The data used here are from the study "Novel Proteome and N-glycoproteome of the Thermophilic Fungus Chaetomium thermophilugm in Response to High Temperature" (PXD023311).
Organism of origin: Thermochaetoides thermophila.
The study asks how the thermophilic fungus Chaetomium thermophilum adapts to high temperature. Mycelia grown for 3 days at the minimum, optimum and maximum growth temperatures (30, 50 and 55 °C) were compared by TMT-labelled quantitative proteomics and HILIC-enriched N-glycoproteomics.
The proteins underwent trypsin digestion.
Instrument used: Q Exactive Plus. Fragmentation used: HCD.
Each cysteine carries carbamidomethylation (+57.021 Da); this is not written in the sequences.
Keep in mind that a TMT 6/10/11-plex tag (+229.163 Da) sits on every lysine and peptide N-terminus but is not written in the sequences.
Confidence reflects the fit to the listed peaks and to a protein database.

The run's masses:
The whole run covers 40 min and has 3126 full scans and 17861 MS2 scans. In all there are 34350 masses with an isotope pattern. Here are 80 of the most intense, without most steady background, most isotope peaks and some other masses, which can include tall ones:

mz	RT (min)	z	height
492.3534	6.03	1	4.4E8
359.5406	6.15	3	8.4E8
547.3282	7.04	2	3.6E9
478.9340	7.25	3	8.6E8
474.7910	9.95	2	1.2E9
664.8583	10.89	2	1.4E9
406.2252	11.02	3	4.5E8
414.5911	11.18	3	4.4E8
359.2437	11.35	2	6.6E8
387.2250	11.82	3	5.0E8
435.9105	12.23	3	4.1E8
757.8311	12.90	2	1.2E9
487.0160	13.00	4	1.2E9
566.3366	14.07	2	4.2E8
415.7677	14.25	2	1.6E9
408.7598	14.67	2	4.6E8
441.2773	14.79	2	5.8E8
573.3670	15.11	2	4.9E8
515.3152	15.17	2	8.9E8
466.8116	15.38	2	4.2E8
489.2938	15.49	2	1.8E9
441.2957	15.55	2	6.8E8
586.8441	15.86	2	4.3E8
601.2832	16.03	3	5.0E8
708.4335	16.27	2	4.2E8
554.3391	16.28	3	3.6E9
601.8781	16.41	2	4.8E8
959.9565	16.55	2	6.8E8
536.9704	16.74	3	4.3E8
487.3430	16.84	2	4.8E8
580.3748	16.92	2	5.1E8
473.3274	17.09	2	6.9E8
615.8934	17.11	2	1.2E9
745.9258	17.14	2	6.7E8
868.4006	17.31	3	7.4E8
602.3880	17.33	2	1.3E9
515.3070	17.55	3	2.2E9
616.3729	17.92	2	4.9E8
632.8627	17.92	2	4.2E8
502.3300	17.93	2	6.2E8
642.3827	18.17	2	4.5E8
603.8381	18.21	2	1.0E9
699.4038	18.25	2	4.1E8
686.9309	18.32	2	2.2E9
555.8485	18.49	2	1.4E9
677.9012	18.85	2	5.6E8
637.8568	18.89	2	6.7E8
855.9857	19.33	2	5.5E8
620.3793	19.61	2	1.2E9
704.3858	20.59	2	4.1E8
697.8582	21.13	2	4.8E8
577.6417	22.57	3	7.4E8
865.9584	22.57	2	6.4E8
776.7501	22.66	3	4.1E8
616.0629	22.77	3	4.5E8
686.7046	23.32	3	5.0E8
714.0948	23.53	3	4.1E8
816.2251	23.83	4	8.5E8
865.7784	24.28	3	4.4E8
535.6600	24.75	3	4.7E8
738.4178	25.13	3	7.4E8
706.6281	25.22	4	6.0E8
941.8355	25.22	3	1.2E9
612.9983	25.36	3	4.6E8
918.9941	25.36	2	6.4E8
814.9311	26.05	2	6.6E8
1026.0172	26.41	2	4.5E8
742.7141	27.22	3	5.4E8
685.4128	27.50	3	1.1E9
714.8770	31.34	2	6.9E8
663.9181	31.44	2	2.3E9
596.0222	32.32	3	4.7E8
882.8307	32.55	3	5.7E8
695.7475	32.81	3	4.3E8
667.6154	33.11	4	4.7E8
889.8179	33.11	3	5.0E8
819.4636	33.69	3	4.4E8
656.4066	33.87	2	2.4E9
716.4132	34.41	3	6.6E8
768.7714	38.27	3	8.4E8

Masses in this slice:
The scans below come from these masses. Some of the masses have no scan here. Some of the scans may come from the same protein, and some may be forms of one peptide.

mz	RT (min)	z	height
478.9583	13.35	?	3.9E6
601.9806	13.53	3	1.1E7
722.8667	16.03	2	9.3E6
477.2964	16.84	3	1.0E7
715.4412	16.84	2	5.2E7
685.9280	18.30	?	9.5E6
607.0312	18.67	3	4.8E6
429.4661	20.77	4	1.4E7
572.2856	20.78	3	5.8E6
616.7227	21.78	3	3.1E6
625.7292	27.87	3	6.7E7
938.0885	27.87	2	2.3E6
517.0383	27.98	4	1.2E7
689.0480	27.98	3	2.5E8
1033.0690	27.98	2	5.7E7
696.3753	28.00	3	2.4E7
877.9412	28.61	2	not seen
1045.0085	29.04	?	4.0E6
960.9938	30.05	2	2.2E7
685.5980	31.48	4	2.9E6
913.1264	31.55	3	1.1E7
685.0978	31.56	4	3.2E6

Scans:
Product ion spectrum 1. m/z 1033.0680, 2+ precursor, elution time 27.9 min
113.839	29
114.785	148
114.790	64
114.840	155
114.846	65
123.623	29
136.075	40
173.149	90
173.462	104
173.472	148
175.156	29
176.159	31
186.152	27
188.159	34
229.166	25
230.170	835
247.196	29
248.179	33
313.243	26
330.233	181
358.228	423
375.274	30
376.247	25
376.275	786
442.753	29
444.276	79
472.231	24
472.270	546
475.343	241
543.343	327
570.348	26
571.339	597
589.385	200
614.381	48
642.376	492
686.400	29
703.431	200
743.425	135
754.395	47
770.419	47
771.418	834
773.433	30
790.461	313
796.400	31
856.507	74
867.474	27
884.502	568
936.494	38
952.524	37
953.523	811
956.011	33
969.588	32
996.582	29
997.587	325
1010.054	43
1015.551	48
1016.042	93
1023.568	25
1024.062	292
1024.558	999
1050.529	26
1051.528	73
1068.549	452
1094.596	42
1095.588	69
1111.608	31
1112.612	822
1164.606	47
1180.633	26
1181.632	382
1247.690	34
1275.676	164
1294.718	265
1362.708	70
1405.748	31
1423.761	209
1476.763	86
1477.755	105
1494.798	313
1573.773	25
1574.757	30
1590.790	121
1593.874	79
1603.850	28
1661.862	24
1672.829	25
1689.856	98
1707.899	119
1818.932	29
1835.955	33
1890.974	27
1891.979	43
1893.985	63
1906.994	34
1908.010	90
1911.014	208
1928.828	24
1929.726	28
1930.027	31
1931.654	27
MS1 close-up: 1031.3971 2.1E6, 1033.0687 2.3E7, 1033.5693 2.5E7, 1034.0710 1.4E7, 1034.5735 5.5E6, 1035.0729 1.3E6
Putative IDs:
* QNVAELLDYSNNVK: very strong
Source protein: Ribosomal protein (CTHT_0023560, G0S4Z9, Chaetomium thermophilum)
Marked peaks: {"Y immonium": 136.075, "cleaved tag": 230.170, "a1": 330.233, "b1": 358.228, "y1": 376.275, "a2": 444.276, "b2": 472.270, "y2": 475.343, "a3": 543.343, "b3": 571.339, "y3": 589.385, "a4": 614.381, "b4": 642.376, "y4-17": 686.400, "y4": 703.431, "a5": 743.425, "b5-17": 754.395, "b5": 771.418, "y5-17": 773.433, "y5": 790.461, "a6": 856.507, "b6-17": 867.474, "b6": 884.502, "y6-17": 936.494, "y6": 953.523, "a7": 969.588, "b7": 997.587, "p-18^2+": 1024.062, "p-17^2+": 1024.558, "y7-17": 1051.528, "y7": 1068.549, "b8-18": 1094.596, "b8-17": 1095.588, "b8": 1112.612, "y8-17": 1164.606, "y8": 1181.632, "b9": 1275.676, "y9": 1294.718, "b10": 1362.708, "y10-18": 1405.748, "y10": 1423.761, "y11": 1494.798, "b12-17": 1573.773, "b12": 1590.790, "y12": 1593.874, "a13": 1661.862, "b13-17": 1672.829, "b13": 1689.856, "y13": 1707.899}

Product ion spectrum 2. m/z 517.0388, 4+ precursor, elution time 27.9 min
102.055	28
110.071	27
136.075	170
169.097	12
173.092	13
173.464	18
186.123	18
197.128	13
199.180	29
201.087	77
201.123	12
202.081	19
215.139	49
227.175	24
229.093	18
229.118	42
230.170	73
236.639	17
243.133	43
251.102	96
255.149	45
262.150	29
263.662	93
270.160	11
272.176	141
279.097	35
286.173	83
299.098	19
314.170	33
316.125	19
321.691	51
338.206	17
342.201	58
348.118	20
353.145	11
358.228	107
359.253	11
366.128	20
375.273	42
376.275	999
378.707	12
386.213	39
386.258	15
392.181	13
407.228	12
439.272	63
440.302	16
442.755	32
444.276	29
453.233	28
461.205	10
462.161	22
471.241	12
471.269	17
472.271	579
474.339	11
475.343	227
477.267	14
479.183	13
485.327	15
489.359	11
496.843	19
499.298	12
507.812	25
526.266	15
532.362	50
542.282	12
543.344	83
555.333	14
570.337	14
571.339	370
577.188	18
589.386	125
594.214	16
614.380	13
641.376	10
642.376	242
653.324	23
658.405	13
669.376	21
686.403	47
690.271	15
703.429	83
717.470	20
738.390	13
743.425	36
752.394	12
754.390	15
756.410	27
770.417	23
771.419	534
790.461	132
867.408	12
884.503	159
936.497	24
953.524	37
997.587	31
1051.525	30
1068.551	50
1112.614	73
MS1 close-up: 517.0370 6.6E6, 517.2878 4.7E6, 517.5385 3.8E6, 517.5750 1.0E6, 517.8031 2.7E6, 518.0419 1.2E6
Same neutral mass as scan 1, in a different charge state and at about the same time. The peaks in common include scan 1's b8, y1, y2, y3, y4, y5, y6 and y7.
Putative IDs:
* QNVAELLDYSNNVK: very strong
Source protein: Ribosomal protein (CTHT_0023560, G0S4Z9, Chaetomium thermophilum)
Marked peaks: {"E immonium": 102.055, "Y immonium": 136.075, "internal-AE-28": 173.092, "internal-LL-28": 199.180, "internal-AE": 201.087, "internal-LD-28": 201.123, "internal-SN": 202.081, "internal-EL-28": 215.139, "internal-LL": 227.175, "internal-NN": 229.093, "internal-LD": 229.118, "cleaved tag": 230.170, "internal-EL": 243.133, "internal-YS": 251.102, "internal-DY": 279.097, "internal-AEL": 314.170, "internal-SNN": 316.125, "internal-LLD": 342.201, "internal-DYS-18": 348.118, "b1": 358.228, "y1-17": 359.253, "internal-DYS": 366.128, "y1": 376.275, "internal-LDY": 392.181, "a2": 444.276, "internal-ELLD": 471.241, "b2": 472.271, "y2": 475.343, "y6^2+": 477.267, "y7-17^2+": 526.266, "a3": 543.344, "b3": 571.339, "y3": 589.386, "a4": 614.380, "b4": 642.376, "y4-17": 686.403, "y4": 703.429, "a5": 743.425, "b5-17": 754.390, "b5": 771.419, "y5": 790.461, "b6": 884.503, "y6-17": 936.497, "y6": 953.524, "b7": 997.587, "y7-17": 1051.525, "y7": 1068.551, "b8": 1112.614}

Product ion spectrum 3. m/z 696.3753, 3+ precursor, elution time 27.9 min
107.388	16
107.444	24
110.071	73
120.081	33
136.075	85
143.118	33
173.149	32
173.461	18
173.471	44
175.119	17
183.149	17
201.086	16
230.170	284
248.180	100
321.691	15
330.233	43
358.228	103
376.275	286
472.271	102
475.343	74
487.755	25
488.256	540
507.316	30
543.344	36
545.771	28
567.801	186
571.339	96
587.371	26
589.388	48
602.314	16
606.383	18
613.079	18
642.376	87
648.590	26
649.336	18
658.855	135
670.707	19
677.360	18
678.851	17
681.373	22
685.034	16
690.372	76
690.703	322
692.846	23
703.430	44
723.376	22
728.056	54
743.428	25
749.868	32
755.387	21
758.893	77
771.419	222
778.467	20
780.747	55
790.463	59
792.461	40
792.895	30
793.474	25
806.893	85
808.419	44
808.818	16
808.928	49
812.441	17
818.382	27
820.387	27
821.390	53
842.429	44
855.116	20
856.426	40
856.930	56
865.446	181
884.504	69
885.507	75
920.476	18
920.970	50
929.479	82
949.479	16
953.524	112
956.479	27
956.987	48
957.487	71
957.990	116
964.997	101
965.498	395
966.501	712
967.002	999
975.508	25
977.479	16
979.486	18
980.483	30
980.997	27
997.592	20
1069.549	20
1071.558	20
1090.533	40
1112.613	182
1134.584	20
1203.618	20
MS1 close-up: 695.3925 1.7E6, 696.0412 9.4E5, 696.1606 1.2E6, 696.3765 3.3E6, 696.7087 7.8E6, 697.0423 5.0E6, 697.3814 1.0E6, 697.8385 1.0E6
Putative IDs: not identified

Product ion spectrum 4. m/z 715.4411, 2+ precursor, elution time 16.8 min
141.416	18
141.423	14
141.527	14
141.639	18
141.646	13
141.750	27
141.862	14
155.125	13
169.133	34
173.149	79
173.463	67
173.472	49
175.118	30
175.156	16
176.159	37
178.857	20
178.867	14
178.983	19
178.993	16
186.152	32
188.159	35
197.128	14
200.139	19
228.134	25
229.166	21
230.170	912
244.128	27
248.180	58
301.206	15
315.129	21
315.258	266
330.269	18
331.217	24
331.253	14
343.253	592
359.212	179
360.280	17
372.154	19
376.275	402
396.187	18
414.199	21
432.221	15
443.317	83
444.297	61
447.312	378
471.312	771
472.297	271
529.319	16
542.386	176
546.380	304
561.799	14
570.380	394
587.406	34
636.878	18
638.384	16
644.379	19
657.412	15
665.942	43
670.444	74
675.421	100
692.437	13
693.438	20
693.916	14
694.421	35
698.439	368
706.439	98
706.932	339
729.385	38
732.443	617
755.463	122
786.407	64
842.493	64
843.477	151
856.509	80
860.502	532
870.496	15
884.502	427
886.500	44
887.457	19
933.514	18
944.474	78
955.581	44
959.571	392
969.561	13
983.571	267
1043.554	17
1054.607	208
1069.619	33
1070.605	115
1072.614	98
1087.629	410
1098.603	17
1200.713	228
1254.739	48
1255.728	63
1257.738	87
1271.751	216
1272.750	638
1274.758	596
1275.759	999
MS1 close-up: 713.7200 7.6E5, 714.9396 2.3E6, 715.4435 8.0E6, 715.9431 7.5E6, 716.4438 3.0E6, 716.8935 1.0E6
Putative IDs:
* LQVQGEVAK: very strong
Source protein: Mitochondrial aspartate-glutamate transporter AGC1 (CTHT_0052990, G0SDU1, Chaetomium thermophilum)
Marked peaks: {"internal-QV-28": 200.139, "internal-QV": 228.134, "cleaved tag": 230.170, "internal-QGE": 315.129, "a1": 315.258, "b1": 343.253, "y1": 376.275, "internal-VQGE": 414.199, "a2": 443.317, "y2": 447.312, "b2": 471.312, "a3": 542.386, "y3": 546.380, "b3": 570.380, "y4-18": 657.412, "a4": 670.444, "y4": 675.421, "b4": 698.439, "p-18^2+": 706.439, "p-17^2+": 706.932, "y5": 732.443, "b5": 755.463, "y6-18": 842.493, "y6-17": 843.477, "a6": 856.509, "y6": 860.502, "b6": 884.502, "a7": 955.581, "y7": 959.571, "b7": 983.571, "b8": 1054.607, "y8-18": 1069.619, "y8-17": 1070.605, "y8": 1087.629}

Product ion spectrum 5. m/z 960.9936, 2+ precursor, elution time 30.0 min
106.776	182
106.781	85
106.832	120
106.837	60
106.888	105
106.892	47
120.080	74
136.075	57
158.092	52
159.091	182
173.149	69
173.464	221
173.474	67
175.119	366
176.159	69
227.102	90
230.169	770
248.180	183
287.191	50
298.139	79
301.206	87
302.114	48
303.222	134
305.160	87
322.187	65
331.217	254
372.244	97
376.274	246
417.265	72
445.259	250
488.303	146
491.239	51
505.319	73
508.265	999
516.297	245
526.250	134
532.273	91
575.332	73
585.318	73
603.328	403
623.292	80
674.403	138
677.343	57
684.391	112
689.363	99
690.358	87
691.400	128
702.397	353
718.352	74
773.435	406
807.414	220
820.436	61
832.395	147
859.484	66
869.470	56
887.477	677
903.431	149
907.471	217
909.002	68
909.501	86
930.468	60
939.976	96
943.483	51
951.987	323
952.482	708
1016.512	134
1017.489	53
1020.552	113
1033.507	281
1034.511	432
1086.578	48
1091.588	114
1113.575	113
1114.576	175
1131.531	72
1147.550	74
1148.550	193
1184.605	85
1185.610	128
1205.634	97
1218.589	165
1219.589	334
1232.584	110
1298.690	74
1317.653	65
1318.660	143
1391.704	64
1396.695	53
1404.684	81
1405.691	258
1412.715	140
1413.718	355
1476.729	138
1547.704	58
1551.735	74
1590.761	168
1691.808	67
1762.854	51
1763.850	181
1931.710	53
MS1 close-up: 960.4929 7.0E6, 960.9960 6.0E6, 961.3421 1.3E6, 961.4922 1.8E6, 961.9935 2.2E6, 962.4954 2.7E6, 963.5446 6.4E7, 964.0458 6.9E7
Putative IDs:
* TNASVANPEALDWFR via the M+1 peak: very strong
Source protein: Acetoacetate-CoA ligase-like protein (CTHT_0026510, G0S6K2, Chaetomium thermophilum)
Marked peaks: {"F immonium": 120.080, "y1-17": 158.092, "W immonium": 159.091, "y1": 175.119, "internal-PE": 227.102, "cleaved tag": 230.169, "internal-PEA": 298.139, "internal-DW": 302.114, "a1": 303.222, "y2-17": 305.160, "y2": 322.187, "b1": 331.217, "a2": 417.265, "b2": 445.259, "a3": 488.303, "y3-17": 491.239, "y3": 508.265, "b3": 516.297, "internal-PEALD": 526.250, "a4": 575.332, "b4-18": 585.318, "b4": 603.328, "y4": 623.292, "a5": 674.403, "b5-18": 684.391, "b5": 702.397, "b6": 773.435, "y6": 807.414, "a7": 859.484, "b7-18": 869.470, "b7": 887.477, "p-17^2+": 951.987, "p-17^2+ isotope": 952.482, "y8": 1033.507, "y8 isotope": 1034.511, "b9": 1113.575, "b9 isotope": 1114.576, "y9": 1147.550, "y9 isotope": 1148.550, "b10": 1184.605, "b10 isotope": 1185.610, "y10": 1218.589, "y10 isotope": 1219.589, "y11": 1317.653, "y11 isotope": 1318.660, "y12": 1404.684, "y12 isotope": 1405.691, "b12": 1412.715, "b12 isotope": 1413.718}

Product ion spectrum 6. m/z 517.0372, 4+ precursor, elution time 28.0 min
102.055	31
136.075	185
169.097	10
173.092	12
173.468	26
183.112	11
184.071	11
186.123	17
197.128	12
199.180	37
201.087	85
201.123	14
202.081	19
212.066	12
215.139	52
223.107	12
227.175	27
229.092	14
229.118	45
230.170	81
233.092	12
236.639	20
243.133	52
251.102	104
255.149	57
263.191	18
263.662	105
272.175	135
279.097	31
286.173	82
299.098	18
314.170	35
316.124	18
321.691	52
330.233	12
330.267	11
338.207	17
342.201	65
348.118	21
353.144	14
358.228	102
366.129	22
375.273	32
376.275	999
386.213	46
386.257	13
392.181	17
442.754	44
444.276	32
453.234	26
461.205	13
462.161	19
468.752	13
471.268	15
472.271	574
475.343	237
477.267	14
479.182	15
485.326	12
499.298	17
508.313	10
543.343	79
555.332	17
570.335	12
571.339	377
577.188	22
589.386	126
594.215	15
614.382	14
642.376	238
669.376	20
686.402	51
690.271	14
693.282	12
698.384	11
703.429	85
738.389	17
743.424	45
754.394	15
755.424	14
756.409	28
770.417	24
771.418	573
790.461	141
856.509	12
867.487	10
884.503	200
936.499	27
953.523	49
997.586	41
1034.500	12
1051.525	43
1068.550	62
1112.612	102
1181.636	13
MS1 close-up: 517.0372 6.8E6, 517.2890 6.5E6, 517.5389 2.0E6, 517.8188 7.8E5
Same neutral mass as scan 1, in a different charge state and at about the same time. The peaks in common include scan 1's y1, y2, y3, y4, y5, y6, y7 and y8.
Putative IDs:
* QNVAELLDYSNNVK: very strong
Source protein: Ribosomal protein (CTHT_0023560, G0S4Z9, Chaetomium thermophilum)
Marked peaks: {"E immonium": 102.055, "Y immonium": 136.075, "internal-AE-28": 173.092, "internal-SN-18": 184.071, "internal-LL-28": 199.180, "internal-AE": 201.087, "internal-LD-28": 201.123, "internal-SN": 202.081, "internal-EL-28": 215.139, "internal-YS-28": 223.107, "internal-LL": 227.175, "internal-NN": 229.092, "internal-LD": 229.118, "cleaved tag": 230.170, "internal-YS-18": 233.092, "internal-EL": 243.133, "internal-YS": 251.102, "internal-DY": 279.097, "internal-AEL": 314.170, "internal-SNN": 316.124, "a1": 330.233, "internal-LLD": 342.201, "internal-DYS-18": 348.118, "b1": 358.228, "internal-DYS": 366.129, "y1": 376.275, "internal-LDY": 392.181, "a2": 444.276, "y6-17^2+": 468.752, "b2": 472.271, "y2": 475.343, "y6^2+": 477.267, "a3": 543.343, "b3": 571.339, "y3": 589.386, "a4": 614.382, "b4": 642.376, "y4-17": 686.402, "y4": 703.429, "a5": 743.424, "b5-17": 754.394, "b5": 771.418, "y5": 790.461, "a6": 856.509, "b6": 884.503, "y6-17": 936.499, "y6": 953.523, "b7": 997.586, "y7-17": 1051.525, "y7": 1068.550, "b8": 1112.612, "y8": 1181.636}

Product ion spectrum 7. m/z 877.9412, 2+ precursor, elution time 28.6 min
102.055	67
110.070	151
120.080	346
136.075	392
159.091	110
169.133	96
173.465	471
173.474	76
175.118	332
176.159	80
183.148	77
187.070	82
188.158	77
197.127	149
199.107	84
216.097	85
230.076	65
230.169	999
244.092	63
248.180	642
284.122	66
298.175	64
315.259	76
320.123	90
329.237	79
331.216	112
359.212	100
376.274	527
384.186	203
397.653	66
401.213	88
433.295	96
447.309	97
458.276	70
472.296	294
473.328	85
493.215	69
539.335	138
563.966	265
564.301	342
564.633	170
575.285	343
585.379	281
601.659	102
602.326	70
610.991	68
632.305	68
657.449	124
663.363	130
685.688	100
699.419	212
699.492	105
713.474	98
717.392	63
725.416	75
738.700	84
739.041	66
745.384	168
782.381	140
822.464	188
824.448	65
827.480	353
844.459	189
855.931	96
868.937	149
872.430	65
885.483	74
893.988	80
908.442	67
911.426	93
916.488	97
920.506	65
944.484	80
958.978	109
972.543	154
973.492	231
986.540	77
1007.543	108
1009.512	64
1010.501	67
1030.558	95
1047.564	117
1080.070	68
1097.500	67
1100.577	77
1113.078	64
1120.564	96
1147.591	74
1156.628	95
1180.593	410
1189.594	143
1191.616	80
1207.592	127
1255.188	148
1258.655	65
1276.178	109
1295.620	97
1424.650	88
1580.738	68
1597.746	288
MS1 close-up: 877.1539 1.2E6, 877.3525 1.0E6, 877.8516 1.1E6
Putative IDs:
* TEDGLVEFSFPER: very strong
Source protein: Acyltransferase-like protein (CTHT_0068560, G0SH37, Chaetomium thermophilum)
Marked peaks: {"E immonium": 102.055, "F immonium": 120.080, "y1": 175.118, "cleaved tag": 230.169, "b1": 331.216, "y3-17": 384.186, "y3": 401.213, "b3": 575.285, "b4": 632.305, "a5": 717.392, "b5": 745.384, "y6": 782.381, "b6": 844.459, "p-18^2+": 868.937, "y7": 911.426, "b7": 973.492, "y8": 1010.501, "b8": 1120.564, "y10": 1180.593, "b9-18": 1189.594, "b9": 1207.592, "y11": 1295.620, "y12": 1424.650, "b12": 1580.738}

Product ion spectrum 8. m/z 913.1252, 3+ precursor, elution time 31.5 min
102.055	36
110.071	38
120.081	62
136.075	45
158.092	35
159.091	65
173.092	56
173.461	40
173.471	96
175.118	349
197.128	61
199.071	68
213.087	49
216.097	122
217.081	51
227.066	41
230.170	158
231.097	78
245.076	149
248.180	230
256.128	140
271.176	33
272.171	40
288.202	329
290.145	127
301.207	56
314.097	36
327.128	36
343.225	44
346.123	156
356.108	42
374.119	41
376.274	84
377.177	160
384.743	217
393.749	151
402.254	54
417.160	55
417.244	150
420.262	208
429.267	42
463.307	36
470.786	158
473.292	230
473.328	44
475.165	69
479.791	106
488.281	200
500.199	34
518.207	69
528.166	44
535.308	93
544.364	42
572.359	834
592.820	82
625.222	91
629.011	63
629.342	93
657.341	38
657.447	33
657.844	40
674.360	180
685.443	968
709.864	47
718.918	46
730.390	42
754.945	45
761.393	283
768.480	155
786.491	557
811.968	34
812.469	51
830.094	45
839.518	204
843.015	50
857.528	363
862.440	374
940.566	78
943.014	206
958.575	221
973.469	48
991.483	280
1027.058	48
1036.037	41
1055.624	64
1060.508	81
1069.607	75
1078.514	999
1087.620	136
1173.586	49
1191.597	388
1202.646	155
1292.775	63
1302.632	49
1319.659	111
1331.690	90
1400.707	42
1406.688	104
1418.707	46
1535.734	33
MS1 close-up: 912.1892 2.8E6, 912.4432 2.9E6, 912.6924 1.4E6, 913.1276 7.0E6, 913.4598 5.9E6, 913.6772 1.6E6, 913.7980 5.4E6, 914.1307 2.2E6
Putative IDs:
* ATAVITATEDESQLSETSWAELR: very strong
Source protein: Acetoacetate-CoA ligase-like protein (CTHT_0026510, G0S6K2, Chaetomium thermophilum)
Marked peaks: {"E immonium": 102.055, "y1-17": 158.092, "W immonium": 159.091, "internal-TA": 173.092, "y1": 175.118, "internal-ES-18": 199.071, "internal-TE-18": 213.087, "internal-SQ": 216.097, "internal-ES": 217.081, "internal-ED-18": 227.066, "cleaved tag": 230.170, "internal-TE": 231.097, "internal-ED": 245.076, "y2-17": 271.176, "y2": 288.202, "b1": 301.207, "internal-TED": 346.123, "internal-EDE-18": 356.108, "internal-EDE": 374.119, "b2": 402.254, "internal-ATED": 417.160, "y3": 417.244, "b3": 473.292, "internal-TEDE": 475.165, "y4": 488.281, "a4": 544.364, "b4": 572.359, "a5": 657.447, "y5": 674.360, "b5": 685.443, "y6": 761.393, "b6-18": 768.480, "b6": 786.491, "b7-18": 839.518, "b7": 857.528, "y7": 862.440, "b8-18": 940.566, "b8": 958.575, "y8-18": 973.469, "y8": 991.483, "y9-18": 1060.508, "b9-18": 1069.607, "y9": 1078.514, "b9": 1087.620, "y10-18": 1173.586, "y10": 1191.597, "b10": 1202.646, "y11-17": 1302.632, "y11": 1319.659, "b11": 1331.690, "b12-18": 1400.707, "y12": 1406.688, "b12": 1418.707, "y13": 1535.734}

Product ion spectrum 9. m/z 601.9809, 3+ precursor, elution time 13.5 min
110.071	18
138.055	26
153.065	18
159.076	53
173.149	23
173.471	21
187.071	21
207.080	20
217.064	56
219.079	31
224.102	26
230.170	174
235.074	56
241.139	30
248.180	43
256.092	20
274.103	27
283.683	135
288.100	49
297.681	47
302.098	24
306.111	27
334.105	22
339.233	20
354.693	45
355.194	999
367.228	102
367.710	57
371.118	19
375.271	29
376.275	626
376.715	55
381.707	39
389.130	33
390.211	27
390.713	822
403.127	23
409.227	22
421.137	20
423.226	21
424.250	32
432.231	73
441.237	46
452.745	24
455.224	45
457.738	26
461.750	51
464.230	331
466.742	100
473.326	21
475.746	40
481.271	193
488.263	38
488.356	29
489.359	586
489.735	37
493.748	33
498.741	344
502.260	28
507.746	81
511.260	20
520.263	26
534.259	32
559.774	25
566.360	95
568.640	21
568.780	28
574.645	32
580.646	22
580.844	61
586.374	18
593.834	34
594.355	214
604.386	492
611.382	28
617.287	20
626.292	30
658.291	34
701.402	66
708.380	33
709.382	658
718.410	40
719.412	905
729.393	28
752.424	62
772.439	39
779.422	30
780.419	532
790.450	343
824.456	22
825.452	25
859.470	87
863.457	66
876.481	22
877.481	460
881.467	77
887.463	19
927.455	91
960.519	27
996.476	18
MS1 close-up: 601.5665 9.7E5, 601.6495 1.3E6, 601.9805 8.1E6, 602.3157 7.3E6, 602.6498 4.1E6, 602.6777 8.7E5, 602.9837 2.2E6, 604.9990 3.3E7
Putative IDs:
* HGGIDAM[Oxidation]SADDLK: very strong
Source protein: Ribosomal protein (CTHT_0023560, G0S4Z9, Chaetomium thermophilum)
Marked peaks: {"H immonium": 110.071, "internal-SA": 159.076, "internal-DA": 187.071, "internal-M[Oxidation]S-28": 207.080, "internal-M[Oxidation]S-18": 217.064, "internal-AM[Oxidation]": 219.079, "cleaved tag": 230.170, "internal-M[Oxidation]S": 235.074, "b3^2+": 241.139, "internal-SAD-18": 256.092, "internal-SAD": 274.103, "internal-AM[Oxidation]S-18": 288.100, "b4^2+": 297.681, "internal-ADD": 302.098, "internal-AM[Oxidation]S": 306.111, "internal-DAM[Oxidation]": 334.105, "a1": 339.233, "b5^2+": 355.194, "b1": 367.228, "y1": 376.275, "b6-18^2+": 381.707, "internal-SADD": 389.130, "b6^2+": 390.713, "internal-DAM[Oxidation]S": 421.137, "b2": 424.250, "b7-18^2+": 455.224, "b7^2+": 464.230, "b3": 481.271, "y2": 489.359, "b8-18^2+": 498.741, "b8^2+": 507.746, "b9-18^2+": 534.259, "a4": 566.360, "p-64^3+": 580.646, "y3-18": 586.374, "b4": 594.355, "y3": 604.386, "b11^2+": 658.291, "y4-18": 701.402, "b5": 709.382, "y4": 719.412, "a6": 752.424, "y5-18": 772.439, "b6": 780.419, "y5": 790.450, "y6-18": 859.470, "b7-64": 863.457, "y6": 877.481, "b7": 927.455, "y7-64": 960.519, "b8-18": 996.476}

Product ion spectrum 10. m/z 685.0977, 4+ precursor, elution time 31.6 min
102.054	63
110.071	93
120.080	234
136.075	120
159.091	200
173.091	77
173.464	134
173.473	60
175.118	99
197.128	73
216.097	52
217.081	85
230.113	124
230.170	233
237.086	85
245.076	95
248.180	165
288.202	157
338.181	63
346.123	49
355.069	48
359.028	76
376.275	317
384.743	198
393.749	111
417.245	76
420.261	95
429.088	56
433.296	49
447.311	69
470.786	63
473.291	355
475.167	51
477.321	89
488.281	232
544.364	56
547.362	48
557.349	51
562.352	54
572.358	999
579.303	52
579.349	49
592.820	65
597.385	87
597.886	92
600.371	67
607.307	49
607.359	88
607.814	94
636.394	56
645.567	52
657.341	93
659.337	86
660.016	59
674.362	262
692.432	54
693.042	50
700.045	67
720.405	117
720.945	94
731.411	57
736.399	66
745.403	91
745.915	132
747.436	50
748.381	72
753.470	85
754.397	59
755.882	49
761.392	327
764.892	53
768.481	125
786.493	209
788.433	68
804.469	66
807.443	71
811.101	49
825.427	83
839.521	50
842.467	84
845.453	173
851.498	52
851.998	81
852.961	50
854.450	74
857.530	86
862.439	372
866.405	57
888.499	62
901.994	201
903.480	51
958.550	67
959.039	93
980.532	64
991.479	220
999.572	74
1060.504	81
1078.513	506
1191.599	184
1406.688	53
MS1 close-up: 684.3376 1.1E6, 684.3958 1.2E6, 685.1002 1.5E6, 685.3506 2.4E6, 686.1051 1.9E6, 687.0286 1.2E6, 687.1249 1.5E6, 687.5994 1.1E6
The same neutral mass as scan 8, in a different charge state and at about the same time. Recurring here: that scan's y4, y5, y6, y7, y8, y9, y10 and y12.
Putative IDs:
* ATAVITATEDESQLSETSWAELR: very strong
Source protein: Acetoacetate-CoA ligase-like protein (CTHT_0026510, G0S6K2, Chaetomium thermophilum)
Marked peaks: {"E immonium": 102.054, "W immonium": 159.091, "internal-TA": 173.091, "y1": 175.118, "internal-SQ": 216.097, "internal-ES": 217.081, "cleaved tag": 230.170, "internal-ED": 245.076, "y2": 288.202, "internal-TED": 346.123, "y3": 417.245, "b3": 473.291, "internal-TEDE": 475.167, "y4": 488.281, "a4": 544.364, "b4": 572.358, "y5": 674.362, "y6": 761.392, "b6-18": 768.481, "b6": 786.493, "b7-18": 839.521, "b7": 857.530, "y7": 862.439, "y8": 991.479, "y9-18": 1060.504, "y9": 1078.513, "y10": 1191.599, "y12": 1406.688}

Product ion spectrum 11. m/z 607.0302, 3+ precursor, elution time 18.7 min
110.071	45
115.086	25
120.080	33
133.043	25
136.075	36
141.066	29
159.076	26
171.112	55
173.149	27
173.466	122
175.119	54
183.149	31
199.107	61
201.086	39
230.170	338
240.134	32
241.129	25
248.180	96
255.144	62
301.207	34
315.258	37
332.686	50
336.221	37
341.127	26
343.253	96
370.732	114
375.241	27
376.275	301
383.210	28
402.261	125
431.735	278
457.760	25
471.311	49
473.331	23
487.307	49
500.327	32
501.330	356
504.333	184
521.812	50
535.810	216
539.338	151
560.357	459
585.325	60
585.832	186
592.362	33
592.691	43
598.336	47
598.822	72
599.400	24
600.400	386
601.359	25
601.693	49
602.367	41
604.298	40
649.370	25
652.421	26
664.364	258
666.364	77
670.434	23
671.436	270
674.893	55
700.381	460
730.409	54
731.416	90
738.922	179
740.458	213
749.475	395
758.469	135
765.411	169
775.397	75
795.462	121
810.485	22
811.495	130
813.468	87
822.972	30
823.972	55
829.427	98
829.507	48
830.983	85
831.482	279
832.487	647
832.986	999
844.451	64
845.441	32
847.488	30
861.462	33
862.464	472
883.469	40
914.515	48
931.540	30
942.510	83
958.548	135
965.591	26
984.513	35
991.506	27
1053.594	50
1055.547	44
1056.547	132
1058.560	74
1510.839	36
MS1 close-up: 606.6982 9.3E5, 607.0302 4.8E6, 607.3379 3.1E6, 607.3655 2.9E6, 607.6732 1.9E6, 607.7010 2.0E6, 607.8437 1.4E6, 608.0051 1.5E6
Putative IDs:
* LQGGDITRPIYK: very strong
Source protein: Putative amino acid transporter protein (CTHT_0061430, G0SFB2, Chaetomium thermophilum)
Marked peaks: {"Y immonium": 136.075, "cleaved tag": 230.170, "a1": 315.258, "b1": 343.253, "y4^2+": 375.241, "y1": 376.275, "b2": 471.311, "b8^2+": 535.810, "y2": 539.338, "y7^2+": 560.357, "p-17^3+": 601.359, "p-17^3+ isotope": 601.693, "y3": 652.421, "y10^2+": 674.893, "b5": 700.381, "y11-17^2+": 730.409, "y11^2+": 738.922, "y4": 749.475, "b6-18": 795.462, "b6": 813.468, "b7": 914.515, "b8-17": 1053.594}

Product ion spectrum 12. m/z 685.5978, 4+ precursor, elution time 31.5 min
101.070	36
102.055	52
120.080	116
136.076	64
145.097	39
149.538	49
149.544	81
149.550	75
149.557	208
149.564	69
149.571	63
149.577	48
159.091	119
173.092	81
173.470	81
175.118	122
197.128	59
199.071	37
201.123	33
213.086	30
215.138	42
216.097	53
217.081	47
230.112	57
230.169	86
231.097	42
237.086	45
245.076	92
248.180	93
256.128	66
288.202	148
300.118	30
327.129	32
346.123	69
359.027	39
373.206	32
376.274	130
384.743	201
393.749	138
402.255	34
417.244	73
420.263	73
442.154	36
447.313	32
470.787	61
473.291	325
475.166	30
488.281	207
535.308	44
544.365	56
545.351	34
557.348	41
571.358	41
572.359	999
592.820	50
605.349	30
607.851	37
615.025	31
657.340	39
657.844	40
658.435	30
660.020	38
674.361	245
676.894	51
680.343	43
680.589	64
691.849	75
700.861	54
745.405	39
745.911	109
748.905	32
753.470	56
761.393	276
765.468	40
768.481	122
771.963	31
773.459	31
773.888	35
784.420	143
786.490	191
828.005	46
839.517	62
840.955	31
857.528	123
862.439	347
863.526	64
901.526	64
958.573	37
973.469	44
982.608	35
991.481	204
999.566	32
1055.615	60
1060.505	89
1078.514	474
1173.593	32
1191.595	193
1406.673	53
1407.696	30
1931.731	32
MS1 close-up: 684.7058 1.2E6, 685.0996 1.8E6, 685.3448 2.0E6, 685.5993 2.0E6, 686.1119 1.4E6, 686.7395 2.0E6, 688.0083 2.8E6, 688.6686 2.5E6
Putative IDs:
* ATAVITATEDESQLSETSWAELR via the M+2 peak: very strong
Source protein: Acetoacetate-CoA ligase-like protein (CTHT_0026510, G0S6K2, Chaetomium thermophilum)
Marked peaks: {"Q immonium": 101.070, "E immonium": 102.055, "internal-TA-28": 145.097, "W immonium": 159.091, "internal-TA": 173.092, "y1": 175.118, "internal-IT-18": 197.128, "internal-ES-18": 199.071, "internal-LS": 201.123, "internal-TE-18": 213.086, "internal-IT": 215.138, "internal-SQ": 216.097, "internal-ES": 217.081, "cleaved tag": 230.169, "internal-TE": 231.097, "internal-ED": 245.076, "y2": 288.202, "internal-TED": 346.123, "b2": 402.255, "y3": 417.244, "b3": 473.291, "internal-TEDE": 475.166, "y4": 488.281, "a4": 544.365, "b4": 572.359, "y5-17": 657.340, "y5": 674.361, "p-18^4+": 680.589, "y6": 761.393, "b6-18": 768.481, "b6": 786.490, "b7-18": 839.517, "b7": 857.528, "y7": 862.439, "b8": 958.573, "y8-18": 973.469, "y8": 991.481, "y9-18": 1060.505, "y9": 1078.514, "y10-18": 1173.593, "y10": 1191.595}

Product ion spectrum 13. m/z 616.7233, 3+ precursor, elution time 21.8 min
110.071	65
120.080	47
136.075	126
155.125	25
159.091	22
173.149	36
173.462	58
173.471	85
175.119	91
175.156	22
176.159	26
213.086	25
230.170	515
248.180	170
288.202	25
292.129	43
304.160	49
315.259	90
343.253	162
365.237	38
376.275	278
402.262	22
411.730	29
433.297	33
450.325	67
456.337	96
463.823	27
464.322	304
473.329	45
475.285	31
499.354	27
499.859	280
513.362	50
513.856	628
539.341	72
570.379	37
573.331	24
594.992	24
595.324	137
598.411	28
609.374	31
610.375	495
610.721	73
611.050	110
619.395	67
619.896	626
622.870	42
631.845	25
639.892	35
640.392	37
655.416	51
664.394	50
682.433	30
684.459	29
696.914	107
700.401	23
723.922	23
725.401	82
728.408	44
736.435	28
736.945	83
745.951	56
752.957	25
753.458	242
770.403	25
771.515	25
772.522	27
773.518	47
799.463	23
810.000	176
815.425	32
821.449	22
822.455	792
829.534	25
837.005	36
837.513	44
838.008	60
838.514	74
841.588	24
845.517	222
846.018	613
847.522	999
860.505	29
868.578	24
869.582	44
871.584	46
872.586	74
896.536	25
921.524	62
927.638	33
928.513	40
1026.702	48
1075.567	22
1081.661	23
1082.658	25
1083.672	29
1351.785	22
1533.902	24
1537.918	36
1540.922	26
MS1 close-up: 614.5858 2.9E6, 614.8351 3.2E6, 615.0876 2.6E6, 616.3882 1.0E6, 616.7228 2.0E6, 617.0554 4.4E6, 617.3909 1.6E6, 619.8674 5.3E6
Putative IDs:
* ILNKVPDAYK: very strong
Source protein: Arginine biosynthesis bifunctional protein ArgJ, mitochondrial (CTHT_0066530, G0SGJ3, Chaetomium thermophilum)
Marked peaks: {"Y immonium": 136.075, "internal-PD": 213.086, "cleaved tag": 230.170, "a1": 315.259, "b1": 343.253, "y1": 376.275, "y5^2+": 411.730, "b2": 456.337, "b4^2+": 464.322, "b5^2+": 513.856, "y2": 539.341, "b3": 570.379, "y3": 610.375, "p-18^3+": 610.721, "p-17^3+": 611.050, "b7^2+": 619.896, "y7^2+": 639.892, "y7^2+ isotope": 640.392, "b8^2+": 655.416, "internal-LNKV": 684.459, "y8^2+": 696.914, "y4": 725.401, "b9^2+": 736.945, "y9^2+": 753.458, "y5": 822.455, "y6": 921.524, "b4": 927.638, "b5": 1026.702}

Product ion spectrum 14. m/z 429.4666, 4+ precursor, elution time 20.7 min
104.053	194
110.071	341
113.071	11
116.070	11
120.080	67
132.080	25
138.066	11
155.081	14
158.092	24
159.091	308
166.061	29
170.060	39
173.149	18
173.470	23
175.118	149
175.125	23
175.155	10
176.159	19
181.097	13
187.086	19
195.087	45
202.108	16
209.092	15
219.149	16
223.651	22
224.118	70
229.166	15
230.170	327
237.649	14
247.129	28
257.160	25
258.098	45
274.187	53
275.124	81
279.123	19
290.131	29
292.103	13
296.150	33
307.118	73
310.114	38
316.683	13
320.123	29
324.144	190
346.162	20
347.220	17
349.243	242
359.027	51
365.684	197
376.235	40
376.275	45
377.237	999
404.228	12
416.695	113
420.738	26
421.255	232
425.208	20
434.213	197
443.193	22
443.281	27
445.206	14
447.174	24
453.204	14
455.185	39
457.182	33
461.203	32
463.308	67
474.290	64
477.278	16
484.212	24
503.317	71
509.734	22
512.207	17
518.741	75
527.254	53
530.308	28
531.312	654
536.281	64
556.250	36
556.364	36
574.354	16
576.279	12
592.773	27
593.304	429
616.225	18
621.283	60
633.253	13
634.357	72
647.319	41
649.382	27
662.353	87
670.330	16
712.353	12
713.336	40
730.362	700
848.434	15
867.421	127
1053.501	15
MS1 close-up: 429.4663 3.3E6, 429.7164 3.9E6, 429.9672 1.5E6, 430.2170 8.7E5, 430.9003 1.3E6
Putative IDs:
* FPGMWHHGDFVR: very strong
Source protein: Acetoacetate-CoA ligase-like protein (CTHT_0026510, G0S6K2, Chaetomium thermophilum)
Marked peaks: {"M immonium": 104.053, "H immonium": 110.071, "F immonium": 120.080, "internal-PG": 155.081, "y1-17": 158.092, "W immonium": 159.091, "y1": 175.118, "internal-HG": 195.087, "cleaved tag": 230.170, "internal-HH-28": 247.129, "y2-17": 257.160, "y2": 274.187, "internal-HH": 275.124, "internal-WH-28": 296.150, "internal-HGD": 310.114, "internal-GDF": 320.123, "internal-WH": 324.144, "a1": 349.243, "y6^2+": 365.684, "b1": 377.237, "y3-17": 404.228, "y3": 421.255, "p-17^4+": 425.208, "y7^2+": 434.213, "internal-HHGD": 447.174, "internal-MWH": 455.185, "internal-HGDF": 457.182, "internal-WHH": 461.203, "b2": 474.290, "a3": 503.317, "internal-GMWH": 512.207, "y8-17^2+": 518.741, "y8^2+": 527.254, "b3": 531.312, "y4": 536.281, "y5-17": 576.279, "y9^2+": 592.773, "y5": 593.304, "y10^2+": 621.283, "a4": 634.357, "b4": 662.353, "y6-18": 712.353, "y6-17": 713.336, "y6": 730.362, "b5": 848.434, "y7": 867.421, "y8": 1053.501}

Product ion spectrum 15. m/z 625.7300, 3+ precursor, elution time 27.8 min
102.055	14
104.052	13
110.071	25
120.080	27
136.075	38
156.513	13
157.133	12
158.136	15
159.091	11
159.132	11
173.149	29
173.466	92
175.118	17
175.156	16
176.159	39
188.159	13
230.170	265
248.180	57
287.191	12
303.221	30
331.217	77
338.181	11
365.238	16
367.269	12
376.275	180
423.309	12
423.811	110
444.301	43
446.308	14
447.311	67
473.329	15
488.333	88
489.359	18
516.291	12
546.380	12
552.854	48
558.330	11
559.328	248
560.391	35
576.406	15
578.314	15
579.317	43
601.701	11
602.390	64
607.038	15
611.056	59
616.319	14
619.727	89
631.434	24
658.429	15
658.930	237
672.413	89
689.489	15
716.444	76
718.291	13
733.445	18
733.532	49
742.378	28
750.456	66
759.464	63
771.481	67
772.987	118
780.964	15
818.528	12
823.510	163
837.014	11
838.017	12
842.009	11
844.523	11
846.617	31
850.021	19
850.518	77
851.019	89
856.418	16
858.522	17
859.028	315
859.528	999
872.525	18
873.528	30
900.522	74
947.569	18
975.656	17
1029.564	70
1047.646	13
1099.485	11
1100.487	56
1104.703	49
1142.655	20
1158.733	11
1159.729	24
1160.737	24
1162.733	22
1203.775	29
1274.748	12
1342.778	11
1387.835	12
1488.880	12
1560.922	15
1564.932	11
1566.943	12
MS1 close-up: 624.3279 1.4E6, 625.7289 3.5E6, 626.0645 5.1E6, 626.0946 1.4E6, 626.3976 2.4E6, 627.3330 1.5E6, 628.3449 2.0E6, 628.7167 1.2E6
Putative IDs:
* TLDIVEELKK: very strong
Source protein: Acetoacetate-CoA ligase-like protein (CTHT_0026510, G0S6K2, Chaetomium thermophilum)
Marked peaks: {"E immonium": 102.055, "cleaved tag": 230.170, "a1": 303.221, "b1": 331.217, "y2^2+": 367.269, "y1": 376.275, "y3^2+": 423.811, "b2": 444.301, "y4^2+": 488.333, "y5^2+": 552.854, "b3": 559.328, "y6^2+": 602.390, "p-18^3+": 619.727, "y7^2+": 658.930, "b4": 672.413, "y8^2+": 716.444, "y2": 733.532, "b9^2+": 750.456, "b5": 771.481, "y9^2+": 772.987, "y3": 846.617, "a6": 872.525, "b6": 900.522, "y4": 975.656, "b7": 1029.564, "y5": 1104.703, "b8": 1142.655, "y6": 1203.775}

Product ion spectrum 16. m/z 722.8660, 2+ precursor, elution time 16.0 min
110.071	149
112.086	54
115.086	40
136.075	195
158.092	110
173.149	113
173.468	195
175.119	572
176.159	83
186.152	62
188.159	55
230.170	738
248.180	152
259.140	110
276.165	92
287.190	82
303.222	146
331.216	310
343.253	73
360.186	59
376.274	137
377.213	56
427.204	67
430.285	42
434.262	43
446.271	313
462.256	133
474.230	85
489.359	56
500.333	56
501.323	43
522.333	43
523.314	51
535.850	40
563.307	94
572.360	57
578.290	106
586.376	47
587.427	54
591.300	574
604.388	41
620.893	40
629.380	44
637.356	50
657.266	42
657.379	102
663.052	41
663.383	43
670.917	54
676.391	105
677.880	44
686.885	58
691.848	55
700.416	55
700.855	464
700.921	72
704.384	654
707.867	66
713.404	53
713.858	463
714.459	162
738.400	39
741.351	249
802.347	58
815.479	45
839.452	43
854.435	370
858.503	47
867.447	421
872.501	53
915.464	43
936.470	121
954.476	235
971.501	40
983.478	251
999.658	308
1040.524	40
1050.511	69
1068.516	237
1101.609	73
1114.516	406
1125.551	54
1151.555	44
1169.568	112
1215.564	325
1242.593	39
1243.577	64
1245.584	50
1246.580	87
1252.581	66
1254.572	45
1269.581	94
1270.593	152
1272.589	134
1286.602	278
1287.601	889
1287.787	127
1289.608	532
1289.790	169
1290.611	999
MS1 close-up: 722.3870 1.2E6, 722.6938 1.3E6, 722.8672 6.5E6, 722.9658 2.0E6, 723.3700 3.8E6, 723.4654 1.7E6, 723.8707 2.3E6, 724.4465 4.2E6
Putative IDs:
* TMEIYSNTTR: very strong
Source protein: Arginine biosynthesis bifunctional protein ArgJ, mitochondrial (CTHT_0066530, G0SGJ3, Chaetomium thermophilum)
Marked peaks: {"R-17 immonium": 112.086, "Y immonium": 136.075, "y1-17": 158.092, "y1": 175.119, "cleaved tag": 230.170, "y2-17": 259.140, "y2": 276.165, "a1": 303.222, "b1": 331.216, "y3-17": 360.186, "y3": 377.213, "a2": 434.262, "b2": 462.256, "y4-17": 474.230, "a3": 563.307, "y5": 578.290, "b3": 591.300, "a4": 676.391, "b4": 704.384, "p-18^2+": 713.858, "y6": 741.351, "a5": 839.452, "y7": 854.435, "b5": 867.447, "b6-18": 936.470, "b6": 954.476, "y8": 983.478, "a7": 1040.524, "b7-18": 1050.511, "b7": 1068.516, "y9": 1114.516, "b8-18": 1151.555, "b8": 1169.568}

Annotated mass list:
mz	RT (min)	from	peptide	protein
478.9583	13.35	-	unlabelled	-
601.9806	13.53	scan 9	HGGIDAM[Oxidation]SADDLK	Ribosomal protein (G0S4Z9)
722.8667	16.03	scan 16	TMEIYSNTTR	Arginine biosynthesis bifunctional protein ArgJ, mitochondrial (G0SGJ3)
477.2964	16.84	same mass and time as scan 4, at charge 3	LQVQGEVAK	Mitochondrial aspartate-glutamate transporter AGC1 (G0SDU1)
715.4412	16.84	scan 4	LQVQGEVAK	Mitochondrial aspartate-glutamate transporter AGC1 (G0SDU1)
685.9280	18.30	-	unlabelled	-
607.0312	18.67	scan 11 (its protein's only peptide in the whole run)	LQGGDITRPIYK	Putative amino acid transporter protein (G0SFB2) (rests on one peptide)
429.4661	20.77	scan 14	FPGMWHHGDFVR	Acetoacetate-CoA ligase-like protein (G0S6K2)
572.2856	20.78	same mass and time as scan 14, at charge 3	FPGMWHHGDFVR	Acetoacetate-CoA ligase-like protein (G0S6K2)
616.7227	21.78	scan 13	ILNKVPDAYK	Arginine biosynthesis bifunctional protein ArgJ, mitochondrial (G0SGJ3)
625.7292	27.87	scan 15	TLDIVEELKK	Acetoacetate-CoA ligase-like protein (G0S6K2)
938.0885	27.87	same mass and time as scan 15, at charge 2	TLDIVEELKK	Acetoacetate-CoA ligase-like protein (G0S6K2)
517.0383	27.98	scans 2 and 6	QNVAELLDYSNNVK	Ribosomal protein (G0S4Z9)
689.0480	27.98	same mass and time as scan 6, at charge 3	QNVAELLDYSNNVK	Ribosomal protein (G0S4Z9)
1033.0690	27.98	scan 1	QNVAELLDYSNNVK	Ribosomal protein (G0S4Z9)
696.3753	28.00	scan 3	unlabelled	-
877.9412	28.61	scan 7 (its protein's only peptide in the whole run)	TEDGLVEFSFPER	Acyltransferase-like protein (G0SH37) (rests on one peptide)
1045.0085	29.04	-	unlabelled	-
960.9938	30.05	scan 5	TNASVANPEALDWFR via the M+1 peak	Acetoacetate-CoA ligase-like protein (G0S6K2)
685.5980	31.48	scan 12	ATAVITATEDESQLSETSWAELR via the M+2 peak	Acetoacetate-CoA ligase-like protein (G0S6K2)
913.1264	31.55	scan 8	ATAVITATEDESQLSETSWAELR	Acetoacetate-CoA ligase-like protein (G0S6K2)
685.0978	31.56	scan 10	ATAVITATEDESQLSETSWAELR	Acetoacetate-CoA ligase-like protein (G0S6K2)

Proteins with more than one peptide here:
- Scans 1, 2, 6 and 9: 2 peptides of Ribosomal protein (CTHT_0023560, G0S4Z9, Chaetomium thermophilum). These scans cover residues 11-24 and 79-91 of its 217 residues.
- Scans 5, 8, 10, 12, 14 and 15: 4 peptides of Acetoacetate-CoA ligase-like protein (CTHT_0026510, G0S6K2, Chaetomium thermophilum). These scans cover residues 105-127, 215-224, 520-531 and 662-676 of its 688 residues.
- Scans 13 and 16: 2 peptides of Arginine biosynthesis bifunctional protein ArgJ, mitochondrial (CTHT_0066530, G0SGJ3, Chaetomium thermophilum). These scans cover residues 192-201 and 600-609 of its 803 residues.